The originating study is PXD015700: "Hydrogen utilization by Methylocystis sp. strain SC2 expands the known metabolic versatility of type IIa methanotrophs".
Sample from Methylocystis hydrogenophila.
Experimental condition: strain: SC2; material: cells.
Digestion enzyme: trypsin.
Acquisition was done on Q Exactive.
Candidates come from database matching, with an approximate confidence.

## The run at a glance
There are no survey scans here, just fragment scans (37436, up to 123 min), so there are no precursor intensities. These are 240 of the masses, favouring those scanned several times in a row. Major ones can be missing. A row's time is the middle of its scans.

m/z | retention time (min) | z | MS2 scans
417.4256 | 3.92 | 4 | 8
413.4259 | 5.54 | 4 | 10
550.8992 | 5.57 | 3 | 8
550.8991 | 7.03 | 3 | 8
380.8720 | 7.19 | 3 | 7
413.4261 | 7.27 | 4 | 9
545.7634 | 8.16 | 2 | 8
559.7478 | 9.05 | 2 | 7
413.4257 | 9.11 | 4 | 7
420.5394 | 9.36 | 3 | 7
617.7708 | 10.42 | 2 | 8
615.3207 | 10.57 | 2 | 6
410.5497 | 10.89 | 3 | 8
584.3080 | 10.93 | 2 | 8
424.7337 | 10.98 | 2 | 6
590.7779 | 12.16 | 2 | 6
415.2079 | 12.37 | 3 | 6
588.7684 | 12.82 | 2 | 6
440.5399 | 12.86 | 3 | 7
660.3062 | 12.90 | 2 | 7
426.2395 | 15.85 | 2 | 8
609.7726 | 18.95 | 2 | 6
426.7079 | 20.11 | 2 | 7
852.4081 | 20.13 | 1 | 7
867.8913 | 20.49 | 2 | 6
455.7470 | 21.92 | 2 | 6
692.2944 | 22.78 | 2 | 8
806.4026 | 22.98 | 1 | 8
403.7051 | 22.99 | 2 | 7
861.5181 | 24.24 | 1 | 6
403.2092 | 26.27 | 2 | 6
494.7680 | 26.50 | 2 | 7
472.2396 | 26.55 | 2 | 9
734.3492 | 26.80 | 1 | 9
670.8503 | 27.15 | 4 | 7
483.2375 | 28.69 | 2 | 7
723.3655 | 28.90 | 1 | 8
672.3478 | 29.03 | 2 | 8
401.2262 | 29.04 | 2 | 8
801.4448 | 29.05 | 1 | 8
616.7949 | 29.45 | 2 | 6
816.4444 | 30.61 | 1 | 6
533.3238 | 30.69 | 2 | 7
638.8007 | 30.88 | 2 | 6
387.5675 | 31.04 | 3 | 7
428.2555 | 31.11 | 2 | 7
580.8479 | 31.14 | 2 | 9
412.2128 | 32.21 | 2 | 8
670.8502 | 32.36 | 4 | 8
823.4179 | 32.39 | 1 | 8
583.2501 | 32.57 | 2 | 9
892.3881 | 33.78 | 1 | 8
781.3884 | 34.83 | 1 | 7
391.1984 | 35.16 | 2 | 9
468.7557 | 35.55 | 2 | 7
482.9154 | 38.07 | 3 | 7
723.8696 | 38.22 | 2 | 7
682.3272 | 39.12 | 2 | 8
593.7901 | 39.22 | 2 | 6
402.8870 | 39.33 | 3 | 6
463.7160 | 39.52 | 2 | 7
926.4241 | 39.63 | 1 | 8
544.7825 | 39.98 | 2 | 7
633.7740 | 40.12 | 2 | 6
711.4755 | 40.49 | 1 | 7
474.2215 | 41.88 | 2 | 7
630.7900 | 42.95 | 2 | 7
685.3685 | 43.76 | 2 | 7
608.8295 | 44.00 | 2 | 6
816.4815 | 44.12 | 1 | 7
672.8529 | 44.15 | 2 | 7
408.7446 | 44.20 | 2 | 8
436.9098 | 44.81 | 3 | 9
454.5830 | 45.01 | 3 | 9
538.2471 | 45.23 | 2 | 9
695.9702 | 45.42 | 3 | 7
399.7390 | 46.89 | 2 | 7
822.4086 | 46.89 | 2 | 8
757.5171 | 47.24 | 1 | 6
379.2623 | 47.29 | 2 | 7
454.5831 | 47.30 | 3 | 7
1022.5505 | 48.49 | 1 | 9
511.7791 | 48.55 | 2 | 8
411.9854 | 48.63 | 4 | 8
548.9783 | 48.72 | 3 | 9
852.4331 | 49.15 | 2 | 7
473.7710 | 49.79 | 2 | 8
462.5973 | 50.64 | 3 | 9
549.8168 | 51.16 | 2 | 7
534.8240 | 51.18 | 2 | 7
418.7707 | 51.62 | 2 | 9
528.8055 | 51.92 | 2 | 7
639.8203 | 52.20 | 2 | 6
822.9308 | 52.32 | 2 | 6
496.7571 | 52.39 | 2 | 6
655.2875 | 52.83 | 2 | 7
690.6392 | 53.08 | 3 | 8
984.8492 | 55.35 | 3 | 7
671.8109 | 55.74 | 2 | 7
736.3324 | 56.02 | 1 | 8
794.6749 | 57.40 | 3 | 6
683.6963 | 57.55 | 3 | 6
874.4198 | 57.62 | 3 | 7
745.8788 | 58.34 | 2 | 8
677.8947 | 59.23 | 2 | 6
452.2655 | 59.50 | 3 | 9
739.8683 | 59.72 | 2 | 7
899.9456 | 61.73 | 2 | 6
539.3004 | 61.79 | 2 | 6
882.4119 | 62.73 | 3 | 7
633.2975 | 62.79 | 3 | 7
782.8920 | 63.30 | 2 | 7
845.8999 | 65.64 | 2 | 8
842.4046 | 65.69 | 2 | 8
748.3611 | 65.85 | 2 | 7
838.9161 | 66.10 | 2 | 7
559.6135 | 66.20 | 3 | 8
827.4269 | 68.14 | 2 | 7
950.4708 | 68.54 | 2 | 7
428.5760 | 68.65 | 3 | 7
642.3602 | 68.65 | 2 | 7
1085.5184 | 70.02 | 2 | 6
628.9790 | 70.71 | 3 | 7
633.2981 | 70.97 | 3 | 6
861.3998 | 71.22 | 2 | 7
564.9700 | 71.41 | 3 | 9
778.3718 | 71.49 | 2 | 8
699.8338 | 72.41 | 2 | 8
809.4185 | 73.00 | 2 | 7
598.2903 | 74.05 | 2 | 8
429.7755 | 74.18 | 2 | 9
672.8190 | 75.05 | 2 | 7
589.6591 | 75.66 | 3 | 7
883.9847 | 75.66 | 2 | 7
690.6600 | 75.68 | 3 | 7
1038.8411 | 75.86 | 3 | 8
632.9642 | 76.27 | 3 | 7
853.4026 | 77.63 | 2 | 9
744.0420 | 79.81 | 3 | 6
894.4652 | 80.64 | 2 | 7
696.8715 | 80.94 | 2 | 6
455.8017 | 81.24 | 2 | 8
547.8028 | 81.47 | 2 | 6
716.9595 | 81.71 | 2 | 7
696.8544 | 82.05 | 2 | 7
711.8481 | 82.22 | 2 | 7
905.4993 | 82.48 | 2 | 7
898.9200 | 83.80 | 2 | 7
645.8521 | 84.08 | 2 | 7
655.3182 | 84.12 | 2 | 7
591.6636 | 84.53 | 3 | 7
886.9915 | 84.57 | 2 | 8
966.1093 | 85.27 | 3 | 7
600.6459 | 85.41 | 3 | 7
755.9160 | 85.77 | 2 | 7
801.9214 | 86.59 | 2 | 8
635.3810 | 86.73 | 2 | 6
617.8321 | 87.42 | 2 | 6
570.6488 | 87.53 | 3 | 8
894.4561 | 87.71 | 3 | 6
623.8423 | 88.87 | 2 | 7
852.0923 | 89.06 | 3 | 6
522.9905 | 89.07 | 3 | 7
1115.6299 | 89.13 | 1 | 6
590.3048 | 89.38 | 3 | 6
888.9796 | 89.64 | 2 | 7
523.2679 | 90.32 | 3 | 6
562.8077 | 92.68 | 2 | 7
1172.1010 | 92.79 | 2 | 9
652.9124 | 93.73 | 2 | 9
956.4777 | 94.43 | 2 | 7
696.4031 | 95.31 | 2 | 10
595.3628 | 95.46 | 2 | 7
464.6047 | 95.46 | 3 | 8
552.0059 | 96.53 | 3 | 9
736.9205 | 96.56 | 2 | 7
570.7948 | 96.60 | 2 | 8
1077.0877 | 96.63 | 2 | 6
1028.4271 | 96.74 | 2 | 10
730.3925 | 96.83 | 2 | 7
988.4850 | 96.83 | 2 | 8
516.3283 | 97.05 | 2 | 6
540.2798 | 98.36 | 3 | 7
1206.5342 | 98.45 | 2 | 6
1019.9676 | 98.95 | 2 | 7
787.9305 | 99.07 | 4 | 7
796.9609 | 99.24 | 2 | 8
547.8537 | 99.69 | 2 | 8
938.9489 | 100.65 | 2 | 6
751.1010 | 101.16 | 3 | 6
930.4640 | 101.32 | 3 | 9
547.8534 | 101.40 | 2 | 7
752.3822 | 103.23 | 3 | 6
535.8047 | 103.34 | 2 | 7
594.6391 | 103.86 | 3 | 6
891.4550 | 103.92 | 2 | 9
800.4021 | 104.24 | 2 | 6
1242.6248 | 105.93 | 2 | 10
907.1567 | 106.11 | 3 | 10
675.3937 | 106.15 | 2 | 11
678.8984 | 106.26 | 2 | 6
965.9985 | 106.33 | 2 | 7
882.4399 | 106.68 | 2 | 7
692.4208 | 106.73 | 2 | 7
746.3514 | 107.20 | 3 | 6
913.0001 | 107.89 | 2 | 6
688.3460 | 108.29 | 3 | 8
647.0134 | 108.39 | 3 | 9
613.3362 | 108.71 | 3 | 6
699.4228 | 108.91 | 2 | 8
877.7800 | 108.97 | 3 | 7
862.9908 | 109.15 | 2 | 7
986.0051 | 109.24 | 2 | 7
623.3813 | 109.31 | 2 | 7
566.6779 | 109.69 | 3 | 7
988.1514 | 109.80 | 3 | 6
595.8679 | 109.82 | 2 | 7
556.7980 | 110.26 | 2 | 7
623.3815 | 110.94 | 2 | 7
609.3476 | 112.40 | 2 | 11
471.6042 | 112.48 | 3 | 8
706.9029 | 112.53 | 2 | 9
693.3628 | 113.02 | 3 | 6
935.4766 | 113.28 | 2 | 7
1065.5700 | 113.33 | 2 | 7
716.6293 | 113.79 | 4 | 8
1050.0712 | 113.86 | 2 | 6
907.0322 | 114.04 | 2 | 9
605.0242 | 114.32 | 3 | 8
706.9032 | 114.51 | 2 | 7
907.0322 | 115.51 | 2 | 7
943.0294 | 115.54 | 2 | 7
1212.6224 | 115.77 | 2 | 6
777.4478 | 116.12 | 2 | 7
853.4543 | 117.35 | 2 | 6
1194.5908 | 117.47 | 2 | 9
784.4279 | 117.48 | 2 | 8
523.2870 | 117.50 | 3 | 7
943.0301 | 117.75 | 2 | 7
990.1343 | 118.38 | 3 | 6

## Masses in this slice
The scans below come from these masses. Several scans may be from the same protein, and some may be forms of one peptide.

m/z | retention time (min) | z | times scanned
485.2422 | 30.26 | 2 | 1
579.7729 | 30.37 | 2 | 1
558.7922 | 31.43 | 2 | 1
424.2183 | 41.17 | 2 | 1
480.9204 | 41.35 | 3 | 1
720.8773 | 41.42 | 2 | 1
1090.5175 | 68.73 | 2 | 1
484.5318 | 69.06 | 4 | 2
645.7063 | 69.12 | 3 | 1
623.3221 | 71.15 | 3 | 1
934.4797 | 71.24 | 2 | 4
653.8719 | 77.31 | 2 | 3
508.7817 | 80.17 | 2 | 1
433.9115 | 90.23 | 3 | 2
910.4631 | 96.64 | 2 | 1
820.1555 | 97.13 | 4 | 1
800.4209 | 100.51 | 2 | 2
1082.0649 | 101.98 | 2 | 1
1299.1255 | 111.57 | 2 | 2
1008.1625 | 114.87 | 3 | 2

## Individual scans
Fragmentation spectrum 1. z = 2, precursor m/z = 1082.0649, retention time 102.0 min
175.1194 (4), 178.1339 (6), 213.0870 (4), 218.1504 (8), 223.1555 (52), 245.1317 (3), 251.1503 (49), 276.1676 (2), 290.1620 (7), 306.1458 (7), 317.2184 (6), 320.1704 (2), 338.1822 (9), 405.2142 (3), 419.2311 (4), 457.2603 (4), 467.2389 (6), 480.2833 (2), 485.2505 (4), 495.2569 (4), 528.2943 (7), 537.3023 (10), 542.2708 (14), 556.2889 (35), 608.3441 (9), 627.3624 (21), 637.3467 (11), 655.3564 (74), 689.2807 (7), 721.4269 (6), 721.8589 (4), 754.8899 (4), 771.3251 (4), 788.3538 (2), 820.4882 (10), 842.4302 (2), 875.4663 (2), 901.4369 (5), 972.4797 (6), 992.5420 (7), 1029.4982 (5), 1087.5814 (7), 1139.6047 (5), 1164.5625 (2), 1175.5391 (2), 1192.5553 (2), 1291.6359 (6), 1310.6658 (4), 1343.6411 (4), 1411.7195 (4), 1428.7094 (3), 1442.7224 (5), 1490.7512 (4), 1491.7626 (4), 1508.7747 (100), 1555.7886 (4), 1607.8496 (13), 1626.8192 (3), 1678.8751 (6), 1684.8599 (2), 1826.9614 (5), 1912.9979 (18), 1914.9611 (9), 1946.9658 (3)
Peak assignments: y2 +AK (218.15); y3 +V (317.22); y4 +Y (480.28); y5 +G (537.30); y6 +A (608.34); y7 +L (721.43); y8 +V (820.49); y10 +GD (992.54); y11 +F (1139.60); y13 +GN (1310.67); y14 +T (1411.72); y15 +P (1508.77); y15(2+) (754.89); y16 +V (1607.85); y17 +A (1678.88); y19 +SF (1913.00); b2 +HI (251.15); b3 +S (338.18); b4 +F (485.25); b5 +A (556.29); b6 +V (655.36); b13 (1343.64); b14 +V (1442.72); b14(2+) (721.86); b15 +L (1555.79); b16 +A (1626.82); b17(2+) +G (842.43); y15-H2O (1490.75); y15-NH3 (1491.76); b3-H2O (320.17); b4-H2O (467.24); b6-H2O (637.35); a2 (223.16); a5 (528.29); a6 (627.36); SFA internal (306.15); SFAV internal (405.21); ISFA internal (419.23)
Proposed peptide: HISFAVPTGNFGDVLAGYVAK - 99%

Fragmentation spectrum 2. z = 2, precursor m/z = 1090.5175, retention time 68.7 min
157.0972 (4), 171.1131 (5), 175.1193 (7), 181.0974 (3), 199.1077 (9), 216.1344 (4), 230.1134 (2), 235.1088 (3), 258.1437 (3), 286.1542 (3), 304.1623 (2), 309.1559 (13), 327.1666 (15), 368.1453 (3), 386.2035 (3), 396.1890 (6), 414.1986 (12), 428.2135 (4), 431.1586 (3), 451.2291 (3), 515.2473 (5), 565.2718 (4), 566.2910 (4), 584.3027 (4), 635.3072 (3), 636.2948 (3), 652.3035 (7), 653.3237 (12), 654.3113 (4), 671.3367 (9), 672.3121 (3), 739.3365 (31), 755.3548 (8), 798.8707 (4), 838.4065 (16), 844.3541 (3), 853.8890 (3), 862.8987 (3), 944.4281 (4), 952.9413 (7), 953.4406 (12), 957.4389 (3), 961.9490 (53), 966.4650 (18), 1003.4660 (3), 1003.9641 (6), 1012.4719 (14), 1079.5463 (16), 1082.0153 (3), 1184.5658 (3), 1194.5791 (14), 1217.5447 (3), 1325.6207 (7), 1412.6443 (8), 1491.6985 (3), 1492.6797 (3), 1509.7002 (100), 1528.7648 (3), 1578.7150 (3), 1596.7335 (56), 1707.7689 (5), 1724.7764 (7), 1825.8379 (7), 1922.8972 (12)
Peak assignments: y1 +R (175.12); y2 +E (304.16); y3 +F (451.23); y4 +N (565.27); y5 +S (652.30); y6 +S (739.34); y7 +V (838.41); y8 +Q (966.47); y9 +I (1079.55); y10 +D (1194.58); y11 +M (1325.62); y12 +S (1412.64); y13 +P (1509.70); y13(2+) (755.35); y14 +S (1596.73); y14(2+) (798.87); y15 +Q (1724.78); y15(2+) (862.90); y16 +T (1825.84); y17 +P (1922.90); y17(2+) (961.95); y18(2+) +T (1012.47); b2 +GV (157.10); b3 +T (258.14); b6 +PTQ (584.30); b7 +S (671.34); y2-H2O (286.15); y13-H2O (1491.70); y13-NH3 (1492.68); y14-H2O (1578.72); y15-NH3 (1707.77); y15-H2O(2+) (853.89); y17-H2O(2+) (952.94); y17-NH3(2+) (953.44); y18-H2O(2+) (1003.47); y18-NH3(2+) (1003.96); b6-H2O (566.29); b7-H2O (653.32); b7-NH3 (654.31); precursor-NH3(2+) (1082.02); TP-CO internal (171.11); TP-H2O internal (181.10); TP internal (199.11); TQ internal (230.11); PTQ-H2O internal (309.16); PTQ internal (327.17); PTQS internal (414.20); TPTQ internal (428.21); PSMD internal (431.16)
Proposed peptide: GVTPTQSPSMDIQVSSNFER - 99%

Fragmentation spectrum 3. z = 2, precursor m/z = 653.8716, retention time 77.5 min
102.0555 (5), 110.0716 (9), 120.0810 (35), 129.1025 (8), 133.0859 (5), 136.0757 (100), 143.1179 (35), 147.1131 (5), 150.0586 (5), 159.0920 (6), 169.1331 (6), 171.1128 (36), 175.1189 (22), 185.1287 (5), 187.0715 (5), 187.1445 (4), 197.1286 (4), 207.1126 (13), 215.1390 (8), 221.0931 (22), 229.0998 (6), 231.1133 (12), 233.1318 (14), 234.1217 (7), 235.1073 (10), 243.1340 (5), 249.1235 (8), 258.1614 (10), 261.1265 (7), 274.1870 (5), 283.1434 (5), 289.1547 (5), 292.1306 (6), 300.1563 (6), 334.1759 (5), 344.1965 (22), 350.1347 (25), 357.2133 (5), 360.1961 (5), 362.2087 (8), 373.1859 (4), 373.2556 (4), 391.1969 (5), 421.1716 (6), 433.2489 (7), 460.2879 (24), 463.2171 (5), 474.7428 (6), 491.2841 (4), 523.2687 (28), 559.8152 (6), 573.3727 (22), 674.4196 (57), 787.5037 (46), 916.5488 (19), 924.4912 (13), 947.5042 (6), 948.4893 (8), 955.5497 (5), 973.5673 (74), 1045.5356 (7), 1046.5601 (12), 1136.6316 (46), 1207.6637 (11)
Peak assignments: -
Proposed peptide: none found

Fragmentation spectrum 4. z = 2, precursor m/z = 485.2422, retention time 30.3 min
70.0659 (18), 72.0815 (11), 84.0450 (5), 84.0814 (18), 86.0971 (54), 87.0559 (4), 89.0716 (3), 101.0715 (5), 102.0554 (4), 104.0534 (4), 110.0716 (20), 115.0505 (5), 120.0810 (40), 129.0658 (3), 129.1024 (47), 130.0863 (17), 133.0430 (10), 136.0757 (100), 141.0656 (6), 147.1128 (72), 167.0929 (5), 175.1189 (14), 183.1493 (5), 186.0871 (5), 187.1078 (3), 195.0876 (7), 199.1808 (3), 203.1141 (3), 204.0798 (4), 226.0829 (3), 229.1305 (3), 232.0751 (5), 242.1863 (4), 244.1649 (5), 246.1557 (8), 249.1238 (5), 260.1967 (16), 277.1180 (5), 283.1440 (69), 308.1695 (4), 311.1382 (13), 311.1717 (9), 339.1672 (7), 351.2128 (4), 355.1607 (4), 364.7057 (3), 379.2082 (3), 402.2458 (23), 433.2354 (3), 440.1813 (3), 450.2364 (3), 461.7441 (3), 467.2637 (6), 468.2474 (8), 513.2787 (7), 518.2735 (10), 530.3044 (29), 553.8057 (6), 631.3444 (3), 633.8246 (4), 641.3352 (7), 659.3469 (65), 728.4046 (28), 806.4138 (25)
Peak assignments: y1 +R (175.12); y2 +A (246.16); y4 +GV (402.25); y5 +Q (530.30); y6 +E (659.35); y7 +F (806.41); b2 +YF (311.14); b3 +E (440.18); y2-NH3 (229.13); y5-NH3 (513.28); y6-H2O (641.34); a2 (283.14); QG internal (186.09); FE-CO internal (249.12); FE internal (277.12); imm. V (72.08); imm. E-H2O (84.05); imm. Q (101.07); imm. E (102.06); imm. F (120.08); imm. Y (136.08)
Proposed peptide: YFEQGVAR - 99%

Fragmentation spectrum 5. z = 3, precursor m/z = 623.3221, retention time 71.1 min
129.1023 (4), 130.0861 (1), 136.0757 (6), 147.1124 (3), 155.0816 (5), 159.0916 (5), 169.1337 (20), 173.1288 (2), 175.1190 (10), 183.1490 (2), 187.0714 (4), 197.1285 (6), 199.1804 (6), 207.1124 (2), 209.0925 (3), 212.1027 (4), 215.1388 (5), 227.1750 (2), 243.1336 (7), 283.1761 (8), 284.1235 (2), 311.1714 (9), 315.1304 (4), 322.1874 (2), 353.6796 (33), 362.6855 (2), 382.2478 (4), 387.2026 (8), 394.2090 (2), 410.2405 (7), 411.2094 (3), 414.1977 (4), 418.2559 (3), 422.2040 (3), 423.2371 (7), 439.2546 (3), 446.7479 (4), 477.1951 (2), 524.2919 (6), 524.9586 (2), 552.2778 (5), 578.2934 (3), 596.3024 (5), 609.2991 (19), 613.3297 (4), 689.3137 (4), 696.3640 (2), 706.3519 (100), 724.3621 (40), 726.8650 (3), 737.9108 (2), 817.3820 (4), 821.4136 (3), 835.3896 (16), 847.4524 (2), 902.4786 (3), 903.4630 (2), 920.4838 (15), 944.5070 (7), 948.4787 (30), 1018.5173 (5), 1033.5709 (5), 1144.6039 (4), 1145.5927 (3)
Peak assignments: y1 +R (175.12); y2 +F (322.19); y3 +T (423.24); y4 +E (552.28); y5 +G (609.30); y6 +P (706.35); y6(2+) (353.68); y7 +E (835.39); y8 +L (948.48); y10 +PV (1144.60); b2 +GP (155.08); b3 +G (212.10); b4 +V (311.17); b5 +V (410.24); b7 +GE (596.30); b8 +Q (724.36); b9 +P (821.41); b10 +V (920.48); b11 +L (1033.57); y7-H2O (817.38); b7-H2O (578.29); b10-H2O (902.48); b10-NH3 (903.46); b12-NH3 (1145.59); a4 (283.18); a5 (382.25); a8 (696.36); PV-CO internal (169.13); GE internal (187.07); PV internal (197.13); LE-CO internal (215.14); LE internal (243.13); EPG internal (284.12); GEQ internal (315.13); VGEQ internal (414.20); PVLE internal (439.25)
Proposed peptide: GPGVVGEQPVLEPGETFR - 99%

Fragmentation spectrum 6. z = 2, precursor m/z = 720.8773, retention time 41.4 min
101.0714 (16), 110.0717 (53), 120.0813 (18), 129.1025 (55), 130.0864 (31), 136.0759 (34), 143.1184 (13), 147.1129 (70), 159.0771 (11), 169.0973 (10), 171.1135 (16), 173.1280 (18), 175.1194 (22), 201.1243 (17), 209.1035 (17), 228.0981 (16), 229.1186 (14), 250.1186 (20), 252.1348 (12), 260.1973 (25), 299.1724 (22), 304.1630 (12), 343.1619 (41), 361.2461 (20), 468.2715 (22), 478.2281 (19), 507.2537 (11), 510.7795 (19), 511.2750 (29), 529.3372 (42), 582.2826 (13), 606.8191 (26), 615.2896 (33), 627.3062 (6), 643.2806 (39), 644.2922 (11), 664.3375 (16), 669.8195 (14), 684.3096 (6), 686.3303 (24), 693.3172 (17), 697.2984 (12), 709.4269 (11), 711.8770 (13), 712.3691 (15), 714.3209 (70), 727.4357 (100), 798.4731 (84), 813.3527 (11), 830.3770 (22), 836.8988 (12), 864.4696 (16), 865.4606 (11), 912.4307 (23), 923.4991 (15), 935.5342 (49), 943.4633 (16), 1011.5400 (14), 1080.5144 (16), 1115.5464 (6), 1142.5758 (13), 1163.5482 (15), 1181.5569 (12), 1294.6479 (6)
Peak assignments: y1 +K (147.11); y2 +L (260.20); y3 +T (361.25); y5 +PA (529.34); y7 +PT (727.44); y8 +A (798.47); y9 +H (935.53); y9(2+) (468.27); y11(2+) +NY (606.82); y12(2+) +D (664.34); b2 +LD (229.12); b3 +N (343.16); b5 +YH (643.28); b6 +A (714.32); b8 +PT (912.43); b10 +PA (1080.51); b11 +T (1181.56); b12 +L (1294.65); y1-H2O (129.10); y1-NH3 (130.09); y7-H2O (709.43); b6-NH3 (697.30); b11-H2O (1163.55); b11-H2O(2+) (582.28); a2 (201.12); a5 (615.29); a6 (686.33); precursor-H2O(2+) (711.88); precursor-NH3(2+) (712.37); AP internal (169.10); HA internal (209.10); imm. H (110.07); imm. Y (136.08)
Proposed peptide: LDNYHAPTPATLK - 99%

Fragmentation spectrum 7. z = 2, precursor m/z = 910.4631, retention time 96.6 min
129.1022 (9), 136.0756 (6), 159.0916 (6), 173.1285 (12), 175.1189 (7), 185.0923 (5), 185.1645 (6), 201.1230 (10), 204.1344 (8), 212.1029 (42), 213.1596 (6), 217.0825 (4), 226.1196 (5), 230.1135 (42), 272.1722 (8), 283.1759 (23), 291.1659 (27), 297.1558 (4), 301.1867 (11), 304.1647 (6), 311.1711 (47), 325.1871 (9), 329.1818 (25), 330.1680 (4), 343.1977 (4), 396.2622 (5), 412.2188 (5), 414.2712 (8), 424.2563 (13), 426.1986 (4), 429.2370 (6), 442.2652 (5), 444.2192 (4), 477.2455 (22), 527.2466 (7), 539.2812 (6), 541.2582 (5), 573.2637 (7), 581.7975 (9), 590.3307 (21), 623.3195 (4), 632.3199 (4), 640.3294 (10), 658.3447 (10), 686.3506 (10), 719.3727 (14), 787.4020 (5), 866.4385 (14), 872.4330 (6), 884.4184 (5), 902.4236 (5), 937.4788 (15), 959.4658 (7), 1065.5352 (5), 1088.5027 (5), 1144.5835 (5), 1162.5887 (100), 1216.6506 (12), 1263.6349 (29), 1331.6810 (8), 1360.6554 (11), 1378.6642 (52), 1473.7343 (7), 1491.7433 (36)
Peak assignments: y2 +GK (204.13); y3 +S (291.17); y4 +W (477.25); y5 +L (590.33); y6 +E (719.37); y7 +F (866.44); y8 +A (937.48); y9 +Q (1065.54); y10 +P (1162.59); y10(2+) (581.80); y11 +T (1263.63); y11(2+) (632.32); y12 +D (1378.66); y13 +L (1491.74); b3 +GAT (230.11); b4 +V (329.18); b5 +L (442.27); b7 +DT (658.34); y1-H2O (129.10); y10-H2O (1144.58); y11-H2O(2+) (623.32); y12-H2O (1360.66); y13-H2O (1473.73); y14-NH3(2+) (787.40); b3-H2O (212.10); b4-H2O (311.17); b5-H2O (424.26); b6-H2O (539.28); b7-H2O (640.33); a4 (301.19); a5 (414.27); TV-CO internal (173.13); VL-CO internal (185.16); TV internal (201.12); VL internal (213.16); DT internal (217.08); PQ internal (226.12); PQA internal (297.16); LDT internal (330.17); TVLD internal (429.24); PQAFE internal (573.26); PQAFEL internal (686.35); imm. W (159.09)
Proposed peptide: GATVLDTPQAFELWSGK - 99%

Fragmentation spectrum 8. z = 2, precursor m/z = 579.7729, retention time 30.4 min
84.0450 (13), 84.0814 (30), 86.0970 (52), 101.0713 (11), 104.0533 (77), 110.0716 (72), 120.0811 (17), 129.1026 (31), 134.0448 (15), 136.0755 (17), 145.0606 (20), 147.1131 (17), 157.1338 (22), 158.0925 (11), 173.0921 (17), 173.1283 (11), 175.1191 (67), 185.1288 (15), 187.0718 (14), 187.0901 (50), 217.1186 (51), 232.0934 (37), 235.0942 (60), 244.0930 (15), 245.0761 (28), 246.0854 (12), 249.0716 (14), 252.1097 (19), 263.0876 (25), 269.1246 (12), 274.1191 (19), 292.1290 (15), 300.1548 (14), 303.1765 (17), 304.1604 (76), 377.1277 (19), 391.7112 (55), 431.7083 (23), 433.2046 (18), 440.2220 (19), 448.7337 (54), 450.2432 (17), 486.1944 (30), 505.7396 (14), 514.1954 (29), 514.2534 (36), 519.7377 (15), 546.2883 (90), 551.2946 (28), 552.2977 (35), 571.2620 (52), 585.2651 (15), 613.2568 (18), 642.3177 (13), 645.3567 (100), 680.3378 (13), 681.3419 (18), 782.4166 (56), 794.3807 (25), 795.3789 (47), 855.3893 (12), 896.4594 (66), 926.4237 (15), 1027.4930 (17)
Peak assignments: y1 +R (175.12); y2 +E (304.16); y3 +E (433.20); y4 +L (546.29); y5 +V (645.36); y6 +H (782.42); y6(2+) (391.71); y7 +N (896.46); y7(2+) (448.73); y8 +M (1027.49); y8(2+) (514.25); b2 +MM (263.09); b3 +N (377.13); b4 +H (514.20); b5 +V (613.26); b7 +LE (855.39); y1-NH3 (158.09); y7-NH3(2+) (440.22); y8-NH3(2+) (505.74); b2-H2O (245.08); a2 (235.09); a4 (486.19); a5 (585.27); precursor-NH3(2+) (571.26); NH internal (252.11); imm. E-H2O (84.05); imm. L/I (86.10); imm. M (104.05); imm. H (110.07)
Proposed peptide: MMNHVLEER - 99%

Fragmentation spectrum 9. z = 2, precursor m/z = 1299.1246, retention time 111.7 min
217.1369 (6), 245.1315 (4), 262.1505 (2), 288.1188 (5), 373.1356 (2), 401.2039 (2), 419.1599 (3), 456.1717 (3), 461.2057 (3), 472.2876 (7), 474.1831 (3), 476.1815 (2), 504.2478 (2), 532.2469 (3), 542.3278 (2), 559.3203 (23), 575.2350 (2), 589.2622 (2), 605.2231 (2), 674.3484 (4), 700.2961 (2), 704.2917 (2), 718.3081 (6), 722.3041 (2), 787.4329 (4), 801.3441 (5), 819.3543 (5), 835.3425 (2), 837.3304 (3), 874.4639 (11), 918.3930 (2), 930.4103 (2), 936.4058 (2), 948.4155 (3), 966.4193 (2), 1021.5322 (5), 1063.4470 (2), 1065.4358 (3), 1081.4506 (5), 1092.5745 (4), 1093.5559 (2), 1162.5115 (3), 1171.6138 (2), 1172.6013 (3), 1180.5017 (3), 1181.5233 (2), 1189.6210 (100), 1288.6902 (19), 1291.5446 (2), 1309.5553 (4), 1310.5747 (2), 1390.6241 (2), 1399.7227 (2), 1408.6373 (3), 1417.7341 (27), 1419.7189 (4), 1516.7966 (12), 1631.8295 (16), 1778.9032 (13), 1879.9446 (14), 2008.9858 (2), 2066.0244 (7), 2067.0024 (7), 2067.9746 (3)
Peak assignments: y2 +SR (262.15); y4 +PL (472.29); y5 +S (559.32); y6 +D (674.35); y7 +L (787.43); y8 +S (874.46); y9 +F (1021.53); y10 +A (1092.57); y11 +P (1189.62); y12 +V (1288.69); y13 +E (1417.73); y14 +V (1516.80); y15 +D (1631.83); y16 +F (1778.90); y17 +T (1879.94); y18 +E (2008.99); y19 +G (2066.02); b2 +MI (245.13); b4 +TD (461.21); b5 +A (532.25); b6 +G (589.26); b7 +E (718.31); b8 +T (819.35); b9 +F (966.42); b10 +D (1081.45); b12 +VE (1309.56); b13 +V (1408.64); y11-H2O (1171.61); y11-NH3 (1172.60); y13-H2O (1399.72); b7-H2O (700.30); b8-H2O (801.34); b9-H2O (948.42); b10-H2O (1063.45); b11-H2O (1162.51); b12-H2O (1291.54); b13-H2O (1390.62); a2 (217.14); a5 (504.25); TDA internal (288.12); DAGE internal (373.14); ITDA internal (401.20)
Proposed peptide: MITDAGETFDVEVPAFSLDSPLSR - 99%

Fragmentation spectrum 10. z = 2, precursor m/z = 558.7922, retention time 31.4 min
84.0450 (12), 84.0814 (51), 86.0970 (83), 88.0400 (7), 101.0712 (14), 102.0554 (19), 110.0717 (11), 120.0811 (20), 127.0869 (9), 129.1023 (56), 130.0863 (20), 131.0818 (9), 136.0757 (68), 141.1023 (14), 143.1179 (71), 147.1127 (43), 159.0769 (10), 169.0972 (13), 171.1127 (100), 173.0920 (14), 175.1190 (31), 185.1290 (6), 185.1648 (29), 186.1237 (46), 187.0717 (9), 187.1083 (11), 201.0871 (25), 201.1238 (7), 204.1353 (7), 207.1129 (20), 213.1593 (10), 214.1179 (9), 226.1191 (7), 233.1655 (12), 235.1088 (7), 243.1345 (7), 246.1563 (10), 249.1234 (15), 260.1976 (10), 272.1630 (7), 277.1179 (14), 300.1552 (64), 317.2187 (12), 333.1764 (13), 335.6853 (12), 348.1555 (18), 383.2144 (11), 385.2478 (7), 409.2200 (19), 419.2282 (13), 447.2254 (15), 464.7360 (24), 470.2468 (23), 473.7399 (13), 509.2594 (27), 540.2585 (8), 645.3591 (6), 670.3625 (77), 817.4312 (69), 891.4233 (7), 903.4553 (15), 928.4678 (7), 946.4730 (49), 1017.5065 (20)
Peak assignments: y1 +R (175.12); y2 +A (246.16); y3 +H (383.21); y4 +S (470.25); y6 +IS (670.36); y6(2+) (335.69); y7 +F (817.43); y7(2+) (409.22); y8 +E (946.47); y8(2+) (473.74); y9 +A (1017.51); y9(2+) (509.26); b2 +VA (171.11); b3 +E (300.16); b4 +F (447.23); y8-H2O (928.47); y8-H2O(2+) (464.74); a2 (143.12); a3 (272.16); a4 (419.23); AE-CO internal (173.09); AE internal (201.09); IS internal (201.12); EF-CO internal (249.12); EF internal (277.12); AEF internal (348.16); imm. E-H2O (84.05); imm. L/I (86.10); imm. E (102.06); imm. H (110.07); imm. F (120.08)
Proposed peptide: VAEFISSHAR - 99%

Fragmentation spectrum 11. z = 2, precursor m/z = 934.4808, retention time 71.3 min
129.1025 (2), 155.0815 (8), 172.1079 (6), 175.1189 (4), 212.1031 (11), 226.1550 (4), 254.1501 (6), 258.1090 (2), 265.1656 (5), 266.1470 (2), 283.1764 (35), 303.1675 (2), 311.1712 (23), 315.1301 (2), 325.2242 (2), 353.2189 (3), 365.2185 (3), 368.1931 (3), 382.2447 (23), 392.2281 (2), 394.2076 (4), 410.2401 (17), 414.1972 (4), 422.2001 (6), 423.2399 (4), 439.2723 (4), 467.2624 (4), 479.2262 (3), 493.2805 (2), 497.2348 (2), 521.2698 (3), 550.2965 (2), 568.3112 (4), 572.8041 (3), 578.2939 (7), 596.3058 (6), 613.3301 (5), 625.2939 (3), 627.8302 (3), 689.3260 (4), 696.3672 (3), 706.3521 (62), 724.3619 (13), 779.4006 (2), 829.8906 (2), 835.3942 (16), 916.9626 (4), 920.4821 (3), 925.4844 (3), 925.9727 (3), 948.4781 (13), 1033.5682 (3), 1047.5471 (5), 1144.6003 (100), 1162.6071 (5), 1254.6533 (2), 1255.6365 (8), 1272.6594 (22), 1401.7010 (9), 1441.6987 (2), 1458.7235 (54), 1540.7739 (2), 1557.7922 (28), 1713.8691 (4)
The same neutral mass as scan 5, at another charge and at about the same time. Shared peaks include that scan's b10, b11, y1, y3, y6, y7, y8 and y10.
Peak assignments: y1 +R (175.12); y3 +TF (423.24); y6 +PGE (706.35); y7 +E (835.39); y8 +L (948.48); y9 +V (1047.55); y10 +P (1144.60); y10(2+) (572.80); y11 +Q (1272.66); y12 +E (1401.70); y13 +G (1458.72); y14 +V (1557.79); y14(2+) (779.40); y16 +GV (1713.87); b2 +GP (155.08); b3 +G (212.10); b4 +V (311.17); b5 +V (410.24); b6 +G (467.26); b7 +E (596.31); b8 +Q (724.36); b10 +PV (920.48); b11 +L (1033.57); b12 +E (1162.61); y6-NH3 (689.33); y11-H2O (1254.65); y11-NH3 (1255.64); y11-H2O(2+) (627.83); y13-NH3 (1441.70); y14-NH3 (1540.77); b5-H2O (392.23); b7-H2O (578.29); a4 (283.18); a5 (382.24); a7 (568.31); a8 (696.37); precursor-H2O(2+) (925.48); precursor-NH3(2+) (925.97); PGV internal (254.15); EQ internal (258.11); GEQ internal (315.13); PGVV internal (353.22); VGEQ internal (414.20)
Proposed peptide: GPGVVGEQPVLEPGETFR - 99%

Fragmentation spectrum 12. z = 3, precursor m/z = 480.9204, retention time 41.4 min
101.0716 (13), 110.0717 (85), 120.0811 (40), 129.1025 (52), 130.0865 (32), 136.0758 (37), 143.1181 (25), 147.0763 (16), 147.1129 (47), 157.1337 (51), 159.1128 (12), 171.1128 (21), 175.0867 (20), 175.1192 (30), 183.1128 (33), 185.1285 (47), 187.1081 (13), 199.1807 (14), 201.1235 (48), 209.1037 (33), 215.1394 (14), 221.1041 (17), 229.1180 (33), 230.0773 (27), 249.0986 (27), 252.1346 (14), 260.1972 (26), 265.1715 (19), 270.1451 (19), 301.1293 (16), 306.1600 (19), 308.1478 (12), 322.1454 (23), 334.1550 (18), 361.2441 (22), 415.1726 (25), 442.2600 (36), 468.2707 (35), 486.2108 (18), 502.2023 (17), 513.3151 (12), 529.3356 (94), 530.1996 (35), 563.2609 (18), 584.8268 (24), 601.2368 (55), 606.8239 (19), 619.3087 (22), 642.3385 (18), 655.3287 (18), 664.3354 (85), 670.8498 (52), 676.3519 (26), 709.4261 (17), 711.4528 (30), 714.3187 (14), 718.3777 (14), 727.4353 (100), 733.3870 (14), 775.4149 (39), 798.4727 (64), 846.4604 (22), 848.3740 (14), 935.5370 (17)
Same neutral mass as scan 6, at another charge and at about the same time. The peaks in common include that scan's y3, y5, y7, y8, y9, y9(2+), y11(2+) and y12(2+).
Peak assignments: y1 +K (147.11); y2 +L (260.20); y3 +T (361.24); y5 +PA (529.34); y5(2+) (265.17); y7 +PT (727.44); y8 +A (798.47); y9 +H (935.54); y9(2+) (468.27); y11(2+) +NY (606.82); y12(2+) +D (664.34); b2 +LD (229.12); b5(2+) +NYH (322.15); b6 +A (714.32); y1-H2O (129.10); y1-NH3 (130.09); y7-H2O (709.43); y12-H2O(2+) (655.33); a2 (201.12); HA internal (209.10); TL internal (215.14); DN internal (230.08); APT-H2O internal (252.13); APT internal (270.15); YH internal (301.13); NYH internal (415.17); NYHA internal (486.21); DNYH internal (530.20); imm. H (110.07); imm. Y (136.08)
Proposed peptide: LDNYHAPTPATLK - 99%

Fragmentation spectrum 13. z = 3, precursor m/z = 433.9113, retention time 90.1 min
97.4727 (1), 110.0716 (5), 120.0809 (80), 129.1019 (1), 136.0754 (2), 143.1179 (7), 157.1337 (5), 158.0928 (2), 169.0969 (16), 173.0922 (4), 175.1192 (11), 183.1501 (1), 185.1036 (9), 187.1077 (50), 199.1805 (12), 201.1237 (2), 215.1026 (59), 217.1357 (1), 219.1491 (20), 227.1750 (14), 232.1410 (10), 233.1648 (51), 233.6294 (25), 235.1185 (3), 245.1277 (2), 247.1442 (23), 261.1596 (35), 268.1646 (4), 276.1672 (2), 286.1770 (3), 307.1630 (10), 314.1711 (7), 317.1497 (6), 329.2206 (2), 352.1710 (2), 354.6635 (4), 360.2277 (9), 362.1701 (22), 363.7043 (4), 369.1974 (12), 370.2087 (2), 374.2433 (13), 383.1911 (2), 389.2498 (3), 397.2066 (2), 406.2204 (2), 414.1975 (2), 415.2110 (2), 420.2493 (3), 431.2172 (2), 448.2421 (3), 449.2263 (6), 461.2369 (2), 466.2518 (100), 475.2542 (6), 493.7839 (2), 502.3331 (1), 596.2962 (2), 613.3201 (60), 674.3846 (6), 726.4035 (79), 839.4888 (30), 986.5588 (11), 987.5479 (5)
Peak assignments: y1 +R (175.12); y2 +G (232.14); y3 +H (369.20); y3(2+) (185.10); y4 +P (466.25); y4(2+) (233.63); y5 +F (613.32); y5(2+) (307.16); y6 +L (726.40); y6(2+) (363.70); y7 +I (839.49); y7(2+) (420.25); y8 +F (986.56); y8(2+) (493.78); b2 +VD (215.10); b3 +V (314.17); b4 +F (461.24); y1-NH3 (158.09); y3-NH3 (352.17); y4-H2O (448.24); y4-NH3 (449.23); y5-NH3 (596.30); a2 (187.11); a3 (286.18); IL-CO internal (199.18); FP-CO internal (217.14); VF-CO internal (219.15); IL internal (227.18); FI-CO internal (233.16); PH internal (235.12); FP internal (245.13); VF internal (247.14); FI internal (261.16); VFI internal (360.23); DVF internal (362.17); FIL internal (374.24); DVFI internal (475.25); imm. H (110.07); imm. F (120.08)
Proposed peptide: VDVFILFPHGR - 99%

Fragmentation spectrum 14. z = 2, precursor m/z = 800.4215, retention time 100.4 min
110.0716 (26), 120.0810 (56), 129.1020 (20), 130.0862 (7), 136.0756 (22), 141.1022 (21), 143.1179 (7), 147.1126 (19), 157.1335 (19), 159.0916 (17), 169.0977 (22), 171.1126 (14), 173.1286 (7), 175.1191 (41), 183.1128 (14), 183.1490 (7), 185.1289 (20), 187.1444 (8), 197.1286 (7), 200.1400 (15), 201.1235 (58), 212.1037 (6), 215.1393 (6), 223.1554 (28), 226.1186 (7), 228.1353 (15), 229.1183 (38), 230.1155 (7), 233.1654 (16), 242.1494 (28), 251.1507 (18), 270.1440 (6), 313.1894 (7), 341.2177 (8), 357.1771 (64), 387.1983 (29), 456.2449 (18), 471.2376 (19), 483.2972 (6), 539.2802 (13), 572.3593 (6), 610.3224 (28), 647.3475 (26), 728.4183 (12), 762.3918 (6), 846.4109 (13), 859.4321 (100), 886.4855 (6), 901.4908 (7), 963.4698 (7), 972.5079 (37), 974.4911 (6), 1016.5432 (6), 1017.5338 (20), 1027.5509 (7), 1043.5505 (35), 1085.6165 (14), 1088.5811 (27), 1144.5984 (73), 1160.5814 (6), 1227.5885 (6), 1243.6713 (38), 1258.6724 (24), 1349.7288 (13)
Peak assignments: y1 +R (175.12); y3 +PD (387.20); y5 +FL (647.35); y7 +PD (859.43); y8 +L (972.51); y9 +A (1043.55); y10 +T (1144.60); y11 +V (1243.67); b2 +DI (229.12); b3 +Q (357.18); b4 +V (456.24); b5-H2O (539.28); b6-H2O (610.32); a2 (201.12); AL-CO internal (157.13); AL internal (185.13); QV-CO internal (200.14); QV internal (228.14); IQ internal (242.15); IQV internal (341.22); imm. F (120.08)
Proposed peptide: DIQVTALPDFLPDR - 99%

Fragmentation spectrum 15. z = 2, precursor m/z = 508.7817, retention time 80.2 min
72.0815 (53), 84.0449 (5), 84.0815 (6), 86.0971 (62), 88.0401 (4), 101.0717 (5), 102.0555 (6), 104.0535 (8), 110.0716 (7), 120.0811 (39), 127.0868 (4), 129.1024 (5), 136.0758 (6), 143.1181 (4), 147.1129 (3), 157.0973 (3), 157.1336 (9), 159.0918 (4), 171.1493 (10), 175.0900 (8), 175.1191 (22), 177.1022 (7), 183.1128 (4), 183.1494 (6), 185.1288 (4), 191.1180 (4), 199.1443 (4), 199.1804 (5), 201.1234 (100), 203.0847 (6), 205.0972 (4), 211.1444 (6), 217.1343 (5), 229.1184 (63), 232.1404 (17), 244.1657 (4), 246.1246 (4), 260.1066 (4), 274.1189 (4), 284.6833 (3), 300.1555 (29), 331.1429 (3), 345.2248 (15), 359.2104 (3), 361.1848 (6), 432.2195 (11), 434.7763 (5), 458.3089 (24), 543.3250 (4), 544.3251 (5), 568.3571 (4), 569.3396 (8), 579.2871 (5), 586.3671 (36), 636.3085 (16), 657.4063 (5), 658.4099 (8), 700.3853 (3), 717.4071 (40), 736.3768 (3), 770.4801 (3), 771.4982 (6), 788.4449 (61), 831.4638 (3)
Peak assignments: y1 +R (175.12); y2 +G (232.14); y3 +L (345.22); y4 +L (458.31); y5 +Q (586.37); y6 +M (717.41); y6(2+) (359.21); y7 +A (788.44); b2 +DL (229.12); b3 +A (300.16); y5-NH3 (569.34); y6-NH3 (700.39); a1 (88.04); a2 (201.12); LA-CO internal (157.13); AM-CO internal (175.09); LA internal (185.13); AM internal (203.08); MQ internal (260.11); AMQ internal (331.14); imm. Q-NH3 (84.04); imm. L/I (86.10); imm. Q (101.07); imm. M (104.05)
Proposed peptide: DLAMQLLGR - 99%

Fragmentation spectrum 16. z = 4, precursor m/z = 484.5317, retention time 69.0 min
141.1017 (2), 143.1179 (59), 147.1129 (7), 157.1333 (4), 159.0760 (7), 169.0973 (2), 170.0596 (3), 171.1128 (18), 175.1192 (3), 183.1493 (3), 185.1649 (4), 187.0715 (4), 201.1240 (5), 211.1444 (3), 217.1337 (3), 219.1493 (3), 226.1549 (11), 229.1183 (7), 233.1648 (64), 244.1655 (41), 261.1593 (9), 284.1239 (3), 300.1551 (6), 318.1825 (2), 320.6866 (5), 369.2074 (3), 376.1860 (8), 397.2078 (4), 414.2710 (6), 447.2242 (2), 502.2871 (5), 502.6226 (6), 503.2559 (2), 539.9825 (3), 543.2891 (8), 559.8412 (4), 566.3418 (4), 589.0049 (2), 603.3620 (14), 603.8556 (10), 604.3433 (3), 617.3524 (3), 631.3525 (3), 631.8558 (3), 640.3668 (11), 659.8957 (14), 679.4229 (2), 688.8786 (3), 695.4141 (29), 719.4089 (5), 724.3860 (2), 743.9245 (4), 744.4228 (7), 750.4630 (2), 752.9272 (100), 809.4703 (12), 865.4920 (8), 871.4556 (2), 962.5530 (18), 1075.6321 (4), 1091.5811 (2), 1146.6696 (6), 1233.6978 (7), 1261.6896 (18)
Peak assignments: y1 +K (147.11); y2 +P (244.17); y4 +GL (414.27); y6 +PE (640.37); y6(2+) (320.69); y10(2+) (559.84); y12(2+) +LS (659.90); y13(2+) +A (695.41); y14(2+) +D (752.93); y14(3+) (502.29); y15(2+) +I (809.47); y15(3+) (539.98); y16(3+) +F (589.00); b2 +AV (171.11); b3 +F (318.18); y2-H2O (226.15); y14-H2O(2+) (743.92); a2 (143.12); DA-CO internal (159.08); LP-CO internal (183.15); DA internal (187.07); LS internal (201.12); LP internal (211.14); ID internal (229.12); FI-CO internal (233.16); FI internal (261.16); PEG internal (284.12); IDA internal (300.16); FID internal (376.19); PEGL internal (397.21); FIDA internal (447.22); y14(3+) iso1 (502.62); y14-H2O(2+) iso1 (744.42)
Proposed peptide: AVFIDALSRPPKPEGLPK - 99%

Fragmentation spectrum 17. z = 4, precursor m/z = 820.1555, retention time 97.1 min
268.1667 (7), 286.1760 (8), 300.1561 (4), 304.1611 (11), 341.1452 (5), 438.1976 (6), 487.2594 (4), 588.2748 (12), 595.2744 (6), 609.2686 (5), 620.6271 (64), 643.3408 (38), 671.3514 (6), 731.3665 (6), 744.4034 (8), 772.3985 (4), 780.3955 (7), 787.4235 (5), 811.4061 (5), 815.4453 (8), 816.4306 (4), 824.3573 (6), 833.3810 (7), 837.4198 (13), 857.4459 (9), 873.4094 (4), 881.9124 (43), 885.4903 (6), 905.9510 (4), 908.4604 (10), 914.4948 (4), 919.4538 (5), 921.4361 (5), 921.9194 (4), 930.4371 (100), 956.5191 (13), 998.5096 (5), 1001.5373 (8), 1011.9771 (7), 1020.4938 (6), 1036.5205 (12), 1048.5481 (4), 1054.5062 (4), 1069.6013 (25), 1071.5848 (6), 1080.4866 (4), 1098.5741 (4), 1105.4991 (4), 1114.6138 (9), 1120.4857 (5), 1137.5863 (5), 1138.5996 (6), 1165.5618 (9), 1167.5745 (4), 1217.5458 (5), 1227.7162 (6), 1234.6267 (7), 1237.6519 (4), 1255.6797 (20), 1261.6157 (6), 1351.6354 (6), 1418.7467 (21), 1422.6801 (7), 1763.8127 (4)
Peak assignments: y2 +ER (304.16); y5 +PLE (643.34); y6 +H (780.40); y7 +G (837.42); y8 +A (908.46); y9 +Q (1036.52); y10 +E (1165.56); y11 +W (1351.64); y12 +A (1422.68); y15(2+) +GAD (833.38); y16(2+) +P (881.91); y16(3+) (588.27); y17(2+) +P (930.44); y17(3+) (620.63); y18(2+) +Y (1011.98); b3 +ALT (286.18); b8 (857.45); b9 +V (956.52); b10 +L (1069.60); b11 +W (1255.68); b12 +Y (1418.75); y16-NH3(2+) (873.41); y17-H2O(2+) (921.44); y17-NH3(2+) (921.92); b3-H2O (268.17); b17-H2O(2+) (919.45); PGAD internal (341.15); PPGAD internal (438.20)
Proposed peptide: ALTLGYTHVLWYPPGADAWEQAGHPLEER - 99%

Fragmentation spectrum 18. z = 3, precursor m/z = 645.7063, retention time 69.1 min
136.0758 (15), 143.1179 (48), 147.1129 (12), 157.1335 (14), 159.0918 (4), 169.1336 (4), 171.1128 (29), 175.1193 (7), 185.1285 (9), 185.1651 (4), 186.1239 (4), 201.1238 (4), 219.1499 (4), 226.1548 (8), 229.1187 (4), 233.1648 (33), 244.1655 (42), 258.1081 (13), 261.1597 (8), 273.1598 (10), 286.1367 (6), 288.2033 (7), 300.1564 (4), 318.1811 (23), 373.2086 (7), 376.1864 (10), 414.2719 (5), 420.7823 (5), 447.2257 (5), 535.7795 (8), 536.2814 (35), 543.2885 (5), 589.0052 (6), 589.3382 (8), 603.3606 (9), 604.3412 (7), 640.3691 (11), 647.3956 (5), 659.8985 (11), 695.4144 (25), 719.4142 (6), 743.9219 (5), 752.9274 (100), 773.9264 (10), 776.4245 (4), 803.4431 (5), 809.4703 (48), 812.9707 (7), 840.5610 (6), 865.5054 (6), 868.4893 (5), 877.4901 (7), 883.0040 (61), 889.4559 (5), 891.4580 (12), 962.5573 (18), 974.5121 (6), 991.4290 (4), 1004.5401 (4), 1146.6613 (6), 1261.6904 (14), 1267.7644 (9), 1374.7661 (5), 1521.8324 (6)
Same neutral mass as scan 16, in a different charge state and at about the same time. The peaks in common include scan 16's y2, y4, y6, y12(2+), y13(2+), y14(2+), y15(2+) and y16(3+).
Peak assignments: y1 +K (147.11); y2 +P (244.17); y4 +GL (414.27); y6 +PE (640.37); y12(2+) (659.90); y13(2+) +A (695.41); y14(2+) +D (752.93); y15(2+) +I (809.47); y16(2+) +F (883.00); y16(3+) (589.01); b2 +AV (171.11); b3 +F (318.18); b14 (1521.83); y2-H2O (226.15); y14-H2O(2+) (743.92); a2 (143.12); AL-CO internal (157.13); AL internal (185.13); LS internal (201.12); ID internal (229.12); FI-CO internal (233.16); FI internal (261.16); IDA internal (300.16); FID internal (376.19); FIDA internal (447.23); y16(3+) iso1 (589.34)
Proposed peptide: AVFIDALSRPPKPEGLPK - 99%

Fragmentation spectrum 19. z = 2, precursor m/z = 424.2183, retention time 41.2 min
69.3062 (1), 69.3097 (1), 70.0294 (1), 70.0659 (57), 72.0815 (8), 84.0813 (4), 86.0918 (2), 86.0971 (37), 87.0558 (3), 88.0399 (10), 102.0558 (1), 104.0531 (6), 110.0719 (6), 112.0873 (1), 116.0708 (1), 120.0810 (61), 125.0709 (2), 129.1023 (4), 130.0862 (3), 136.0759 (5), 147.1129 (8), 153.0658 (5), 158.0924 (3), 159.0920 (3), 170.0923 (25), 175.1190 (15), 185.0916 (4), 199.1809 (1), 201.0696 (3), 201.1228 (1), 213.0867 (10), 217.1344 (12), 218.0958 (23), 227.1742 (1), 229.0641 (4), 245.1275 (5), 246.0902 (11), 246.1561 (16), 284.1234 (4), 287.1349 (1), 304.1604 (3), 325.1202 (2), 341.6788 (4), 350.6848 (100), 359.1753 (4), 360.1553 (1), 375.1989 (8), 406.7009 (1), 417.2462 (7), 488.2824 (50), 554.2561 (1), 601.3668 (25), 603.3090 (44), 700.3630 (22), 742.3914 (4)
Peak assignments: y1 +R (175.12); y2 +E (304.16); y3 +I (417.25); y4 +A (488.28); y5 +D (603.31); y6 +P (700.36); y6(2+) (350.68); b2 +FP (245.13); b3 +D (360.16); y1-NH3 (158.09); y2-NH3 (287.13); y6-H2O(2+) (341.68); a2 (217.13); PD-CO internal (185.09); PD internal (213.09); PDA internal (284.12); imm. P (70.07); imm. L/I (86.10); imm. D (88.04); imm. E (102.06); imm. R-NH3 (112.09); imm. F (120.08)
Proposed peptide: FPDAIER - 99%

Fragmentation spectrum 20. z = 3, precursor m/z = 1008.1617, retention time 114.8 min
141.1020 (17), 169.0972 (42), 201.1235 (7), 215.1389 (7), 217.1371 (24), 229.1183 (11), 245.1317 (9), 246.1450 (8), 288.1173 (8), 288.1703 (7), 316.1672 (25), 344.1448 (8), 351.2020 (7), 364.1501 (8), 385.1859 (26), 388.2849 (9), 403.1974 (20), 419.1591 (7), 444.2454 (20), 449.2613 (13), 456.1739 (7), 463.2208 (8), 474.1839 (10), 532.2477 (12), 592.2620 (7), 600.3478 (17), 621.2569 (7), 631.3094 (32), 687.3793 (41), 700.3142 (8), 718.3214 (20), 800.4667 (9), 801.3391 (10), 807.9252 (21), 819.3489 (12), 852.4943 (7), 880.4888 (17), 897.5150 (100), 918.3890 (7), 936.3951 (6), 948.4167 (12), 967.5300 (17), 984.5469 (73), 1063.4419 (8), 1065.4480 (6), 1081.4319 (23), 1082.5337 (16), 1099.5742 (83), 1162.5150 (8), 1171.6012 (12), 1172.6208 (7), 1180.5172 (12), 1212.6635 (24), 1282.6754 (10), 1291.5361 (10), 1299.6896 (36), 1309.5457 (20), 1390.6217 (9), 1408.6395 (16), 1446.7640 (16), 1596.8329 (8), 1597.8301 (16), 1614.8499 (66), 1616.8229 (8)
Against scan 9, the neutral mass is about 425.23 Da heavier. Recurring here: scan 9's b2, b5, b8, b12 and b13. Shifted by that mass: that scan's y2 to 687.38 (y6 here), y4 to 897.52 (y8 here), y5 to 984.55 (y9 here), y6 to 1099.57 (y10 here), y7 to 1212.66 (y11 here).
Peak assignments: y2 +LN (246.15); y4 +PT (444.25); y5 +R (600.35); y6 +S (687.38); y7 +L (800.47); y8 +P (897.52); y8(2+) (449.26); y9 +S (984.55); y10 +D (1099.57); y11 +L (1212.66); y12 +S (1299.69); y13 +F (1446.76); y15 +PA (1614.85); y15(2+) (807.93); b2 +MI (245.13); b5 +TDA (532.25); b8 +GET (819.35); b11 +FDV (1180.52); b12 +E (1309.55); b13 +V (1408.64); y2-NH3 (229.12); y8-NH3 (880.49); y9-NH3 (967.53); y10-NH3 (1082.53); y12-NH3 (1282.68); y15-H2O (1596.83); y15-NH3 (1597.83); b8-H2O (801.34); b9-H2O (948.42); b10-H2O (1063.44); b11-H2O (1162.52); b12-H2O (1291.54); b13-H2O (1390.62); a2 (217.14); PA-CO internal (141.10); PA internal (169.10); SL internal (201.12); IT internal (215.14); TDA internal (288.12); PAF internal (316.17); DVE internal (344.14); TFD internal (364.15); PAFS internal (403.20); TFDV internal (463.22); PAFSLD internal (631.31)
Proposed peptide: MITDAGETFDVEVPAFSLDSPLSRPTLN - 99%

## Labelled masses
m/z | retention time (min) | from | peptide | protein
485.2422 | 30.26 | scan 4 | YFEQGVAR | PQQ-dependent catabolism-associated CXXCW motif protein (A0A3G8M914)
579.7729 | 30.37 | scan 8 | MMNHVLEER | Threonine synthase (A0A3G8M4B8)
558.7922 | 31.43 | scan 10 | VAEFISSHAR | Threonine synthase (A0A3G8M4B8)
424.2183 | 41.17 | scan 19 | FPDAIER | Threonine synthase (A0A3G8M4B8)
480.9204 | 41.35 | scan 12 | LDNYHAPTPATLK | PQQ-dependent catabolism-associated CXXCW motif protein (A0A3G8M914)
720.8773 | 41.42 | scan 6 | LDNYHAPTPATLK | PQQ-dependent catabolism-associated CXXCW motif protein (A0A3G8M914)
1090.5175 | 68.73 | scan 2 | GVTPTQSPSMDIQVSSNFER | Threonine synthase (A0A3G8M4B8)
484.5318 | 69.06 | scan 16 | AVFIDALSRPPKPEGLPK | PQQ-dependent catabolism-associated CXXCW motif protein (A0A3G8M914)
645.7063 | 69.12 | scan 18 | AVFIDALSRPPKPEGLPK | PQQ-dependent catabolism-associated CXXCW motif protein (A0A3G8M914)
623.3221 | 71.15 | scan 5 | GPGVVGEQPVLEPGETFR | apaG
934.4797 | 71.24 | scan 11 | GPGVVGEQPVLEPGETFR | apaG
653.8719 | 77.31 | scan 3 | no label | -
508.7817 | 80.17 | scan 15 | DLAMQLLGR | Threonine synthase (A0A3G8M4B8)
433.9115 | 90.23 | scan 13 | VDVFILFPHGR | Threonine synthase (A0A3G8M4B8)
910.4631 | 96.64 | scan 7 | GATVLDTPQAFELWSGK | PQQ-dependent catabolism-associated CXXCW motif protein (A0A3G8M914)
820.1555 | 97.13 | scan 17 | ALTLGYTHVLWYPPGADAWEQAGHPLEER | PQQ-dependent catabolism-associated CXXCW motif protein (A0A3G8M914)
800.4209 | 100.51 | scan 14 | DIQVTALPDFLPDR | apaG
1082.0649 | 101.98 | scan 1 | HISFAVPTGNFGDVLAGYVAK | Threonine synthase (A0A3G8M4B8)
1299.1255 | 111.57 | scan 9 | MITDAGETFDVEVPAFSLDSPLSR | apaG
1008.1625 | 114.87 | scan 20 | MITDAGETFDVEVPAFSLDSPLSRPTLN | apaG

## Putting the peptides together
- Scans 1, 2, 8, 10, 13, 15 and 19: 7 peptides of Threonine synthase (EHO51_02955, A0A3G8M4B8, Methylocystis rosea). These scans cover residues 113-130, 158-168, 247-267, 299-318, 417-423 and 455-464 of its 468 residues.
- Scans 4, 6, 7, 12, 16, 17 and 18: 5 peptides of PQQ-dependent catabolism-associated CXXCW motif protein (EHO51_13090, A0A3G8M914, Methylocystis rosea). These scans cover residues 38-67, 69-86, 119-126 and 154-182 of its 188 residues.
- Scans 5, 9, 11, 14 and 20: 4 peptides of Protein ApaG (apaG, A0ABX6ED09, Methylocystis rosea). These scans cover residues 8-21, 66-83 and 103-130 of its 130 residues.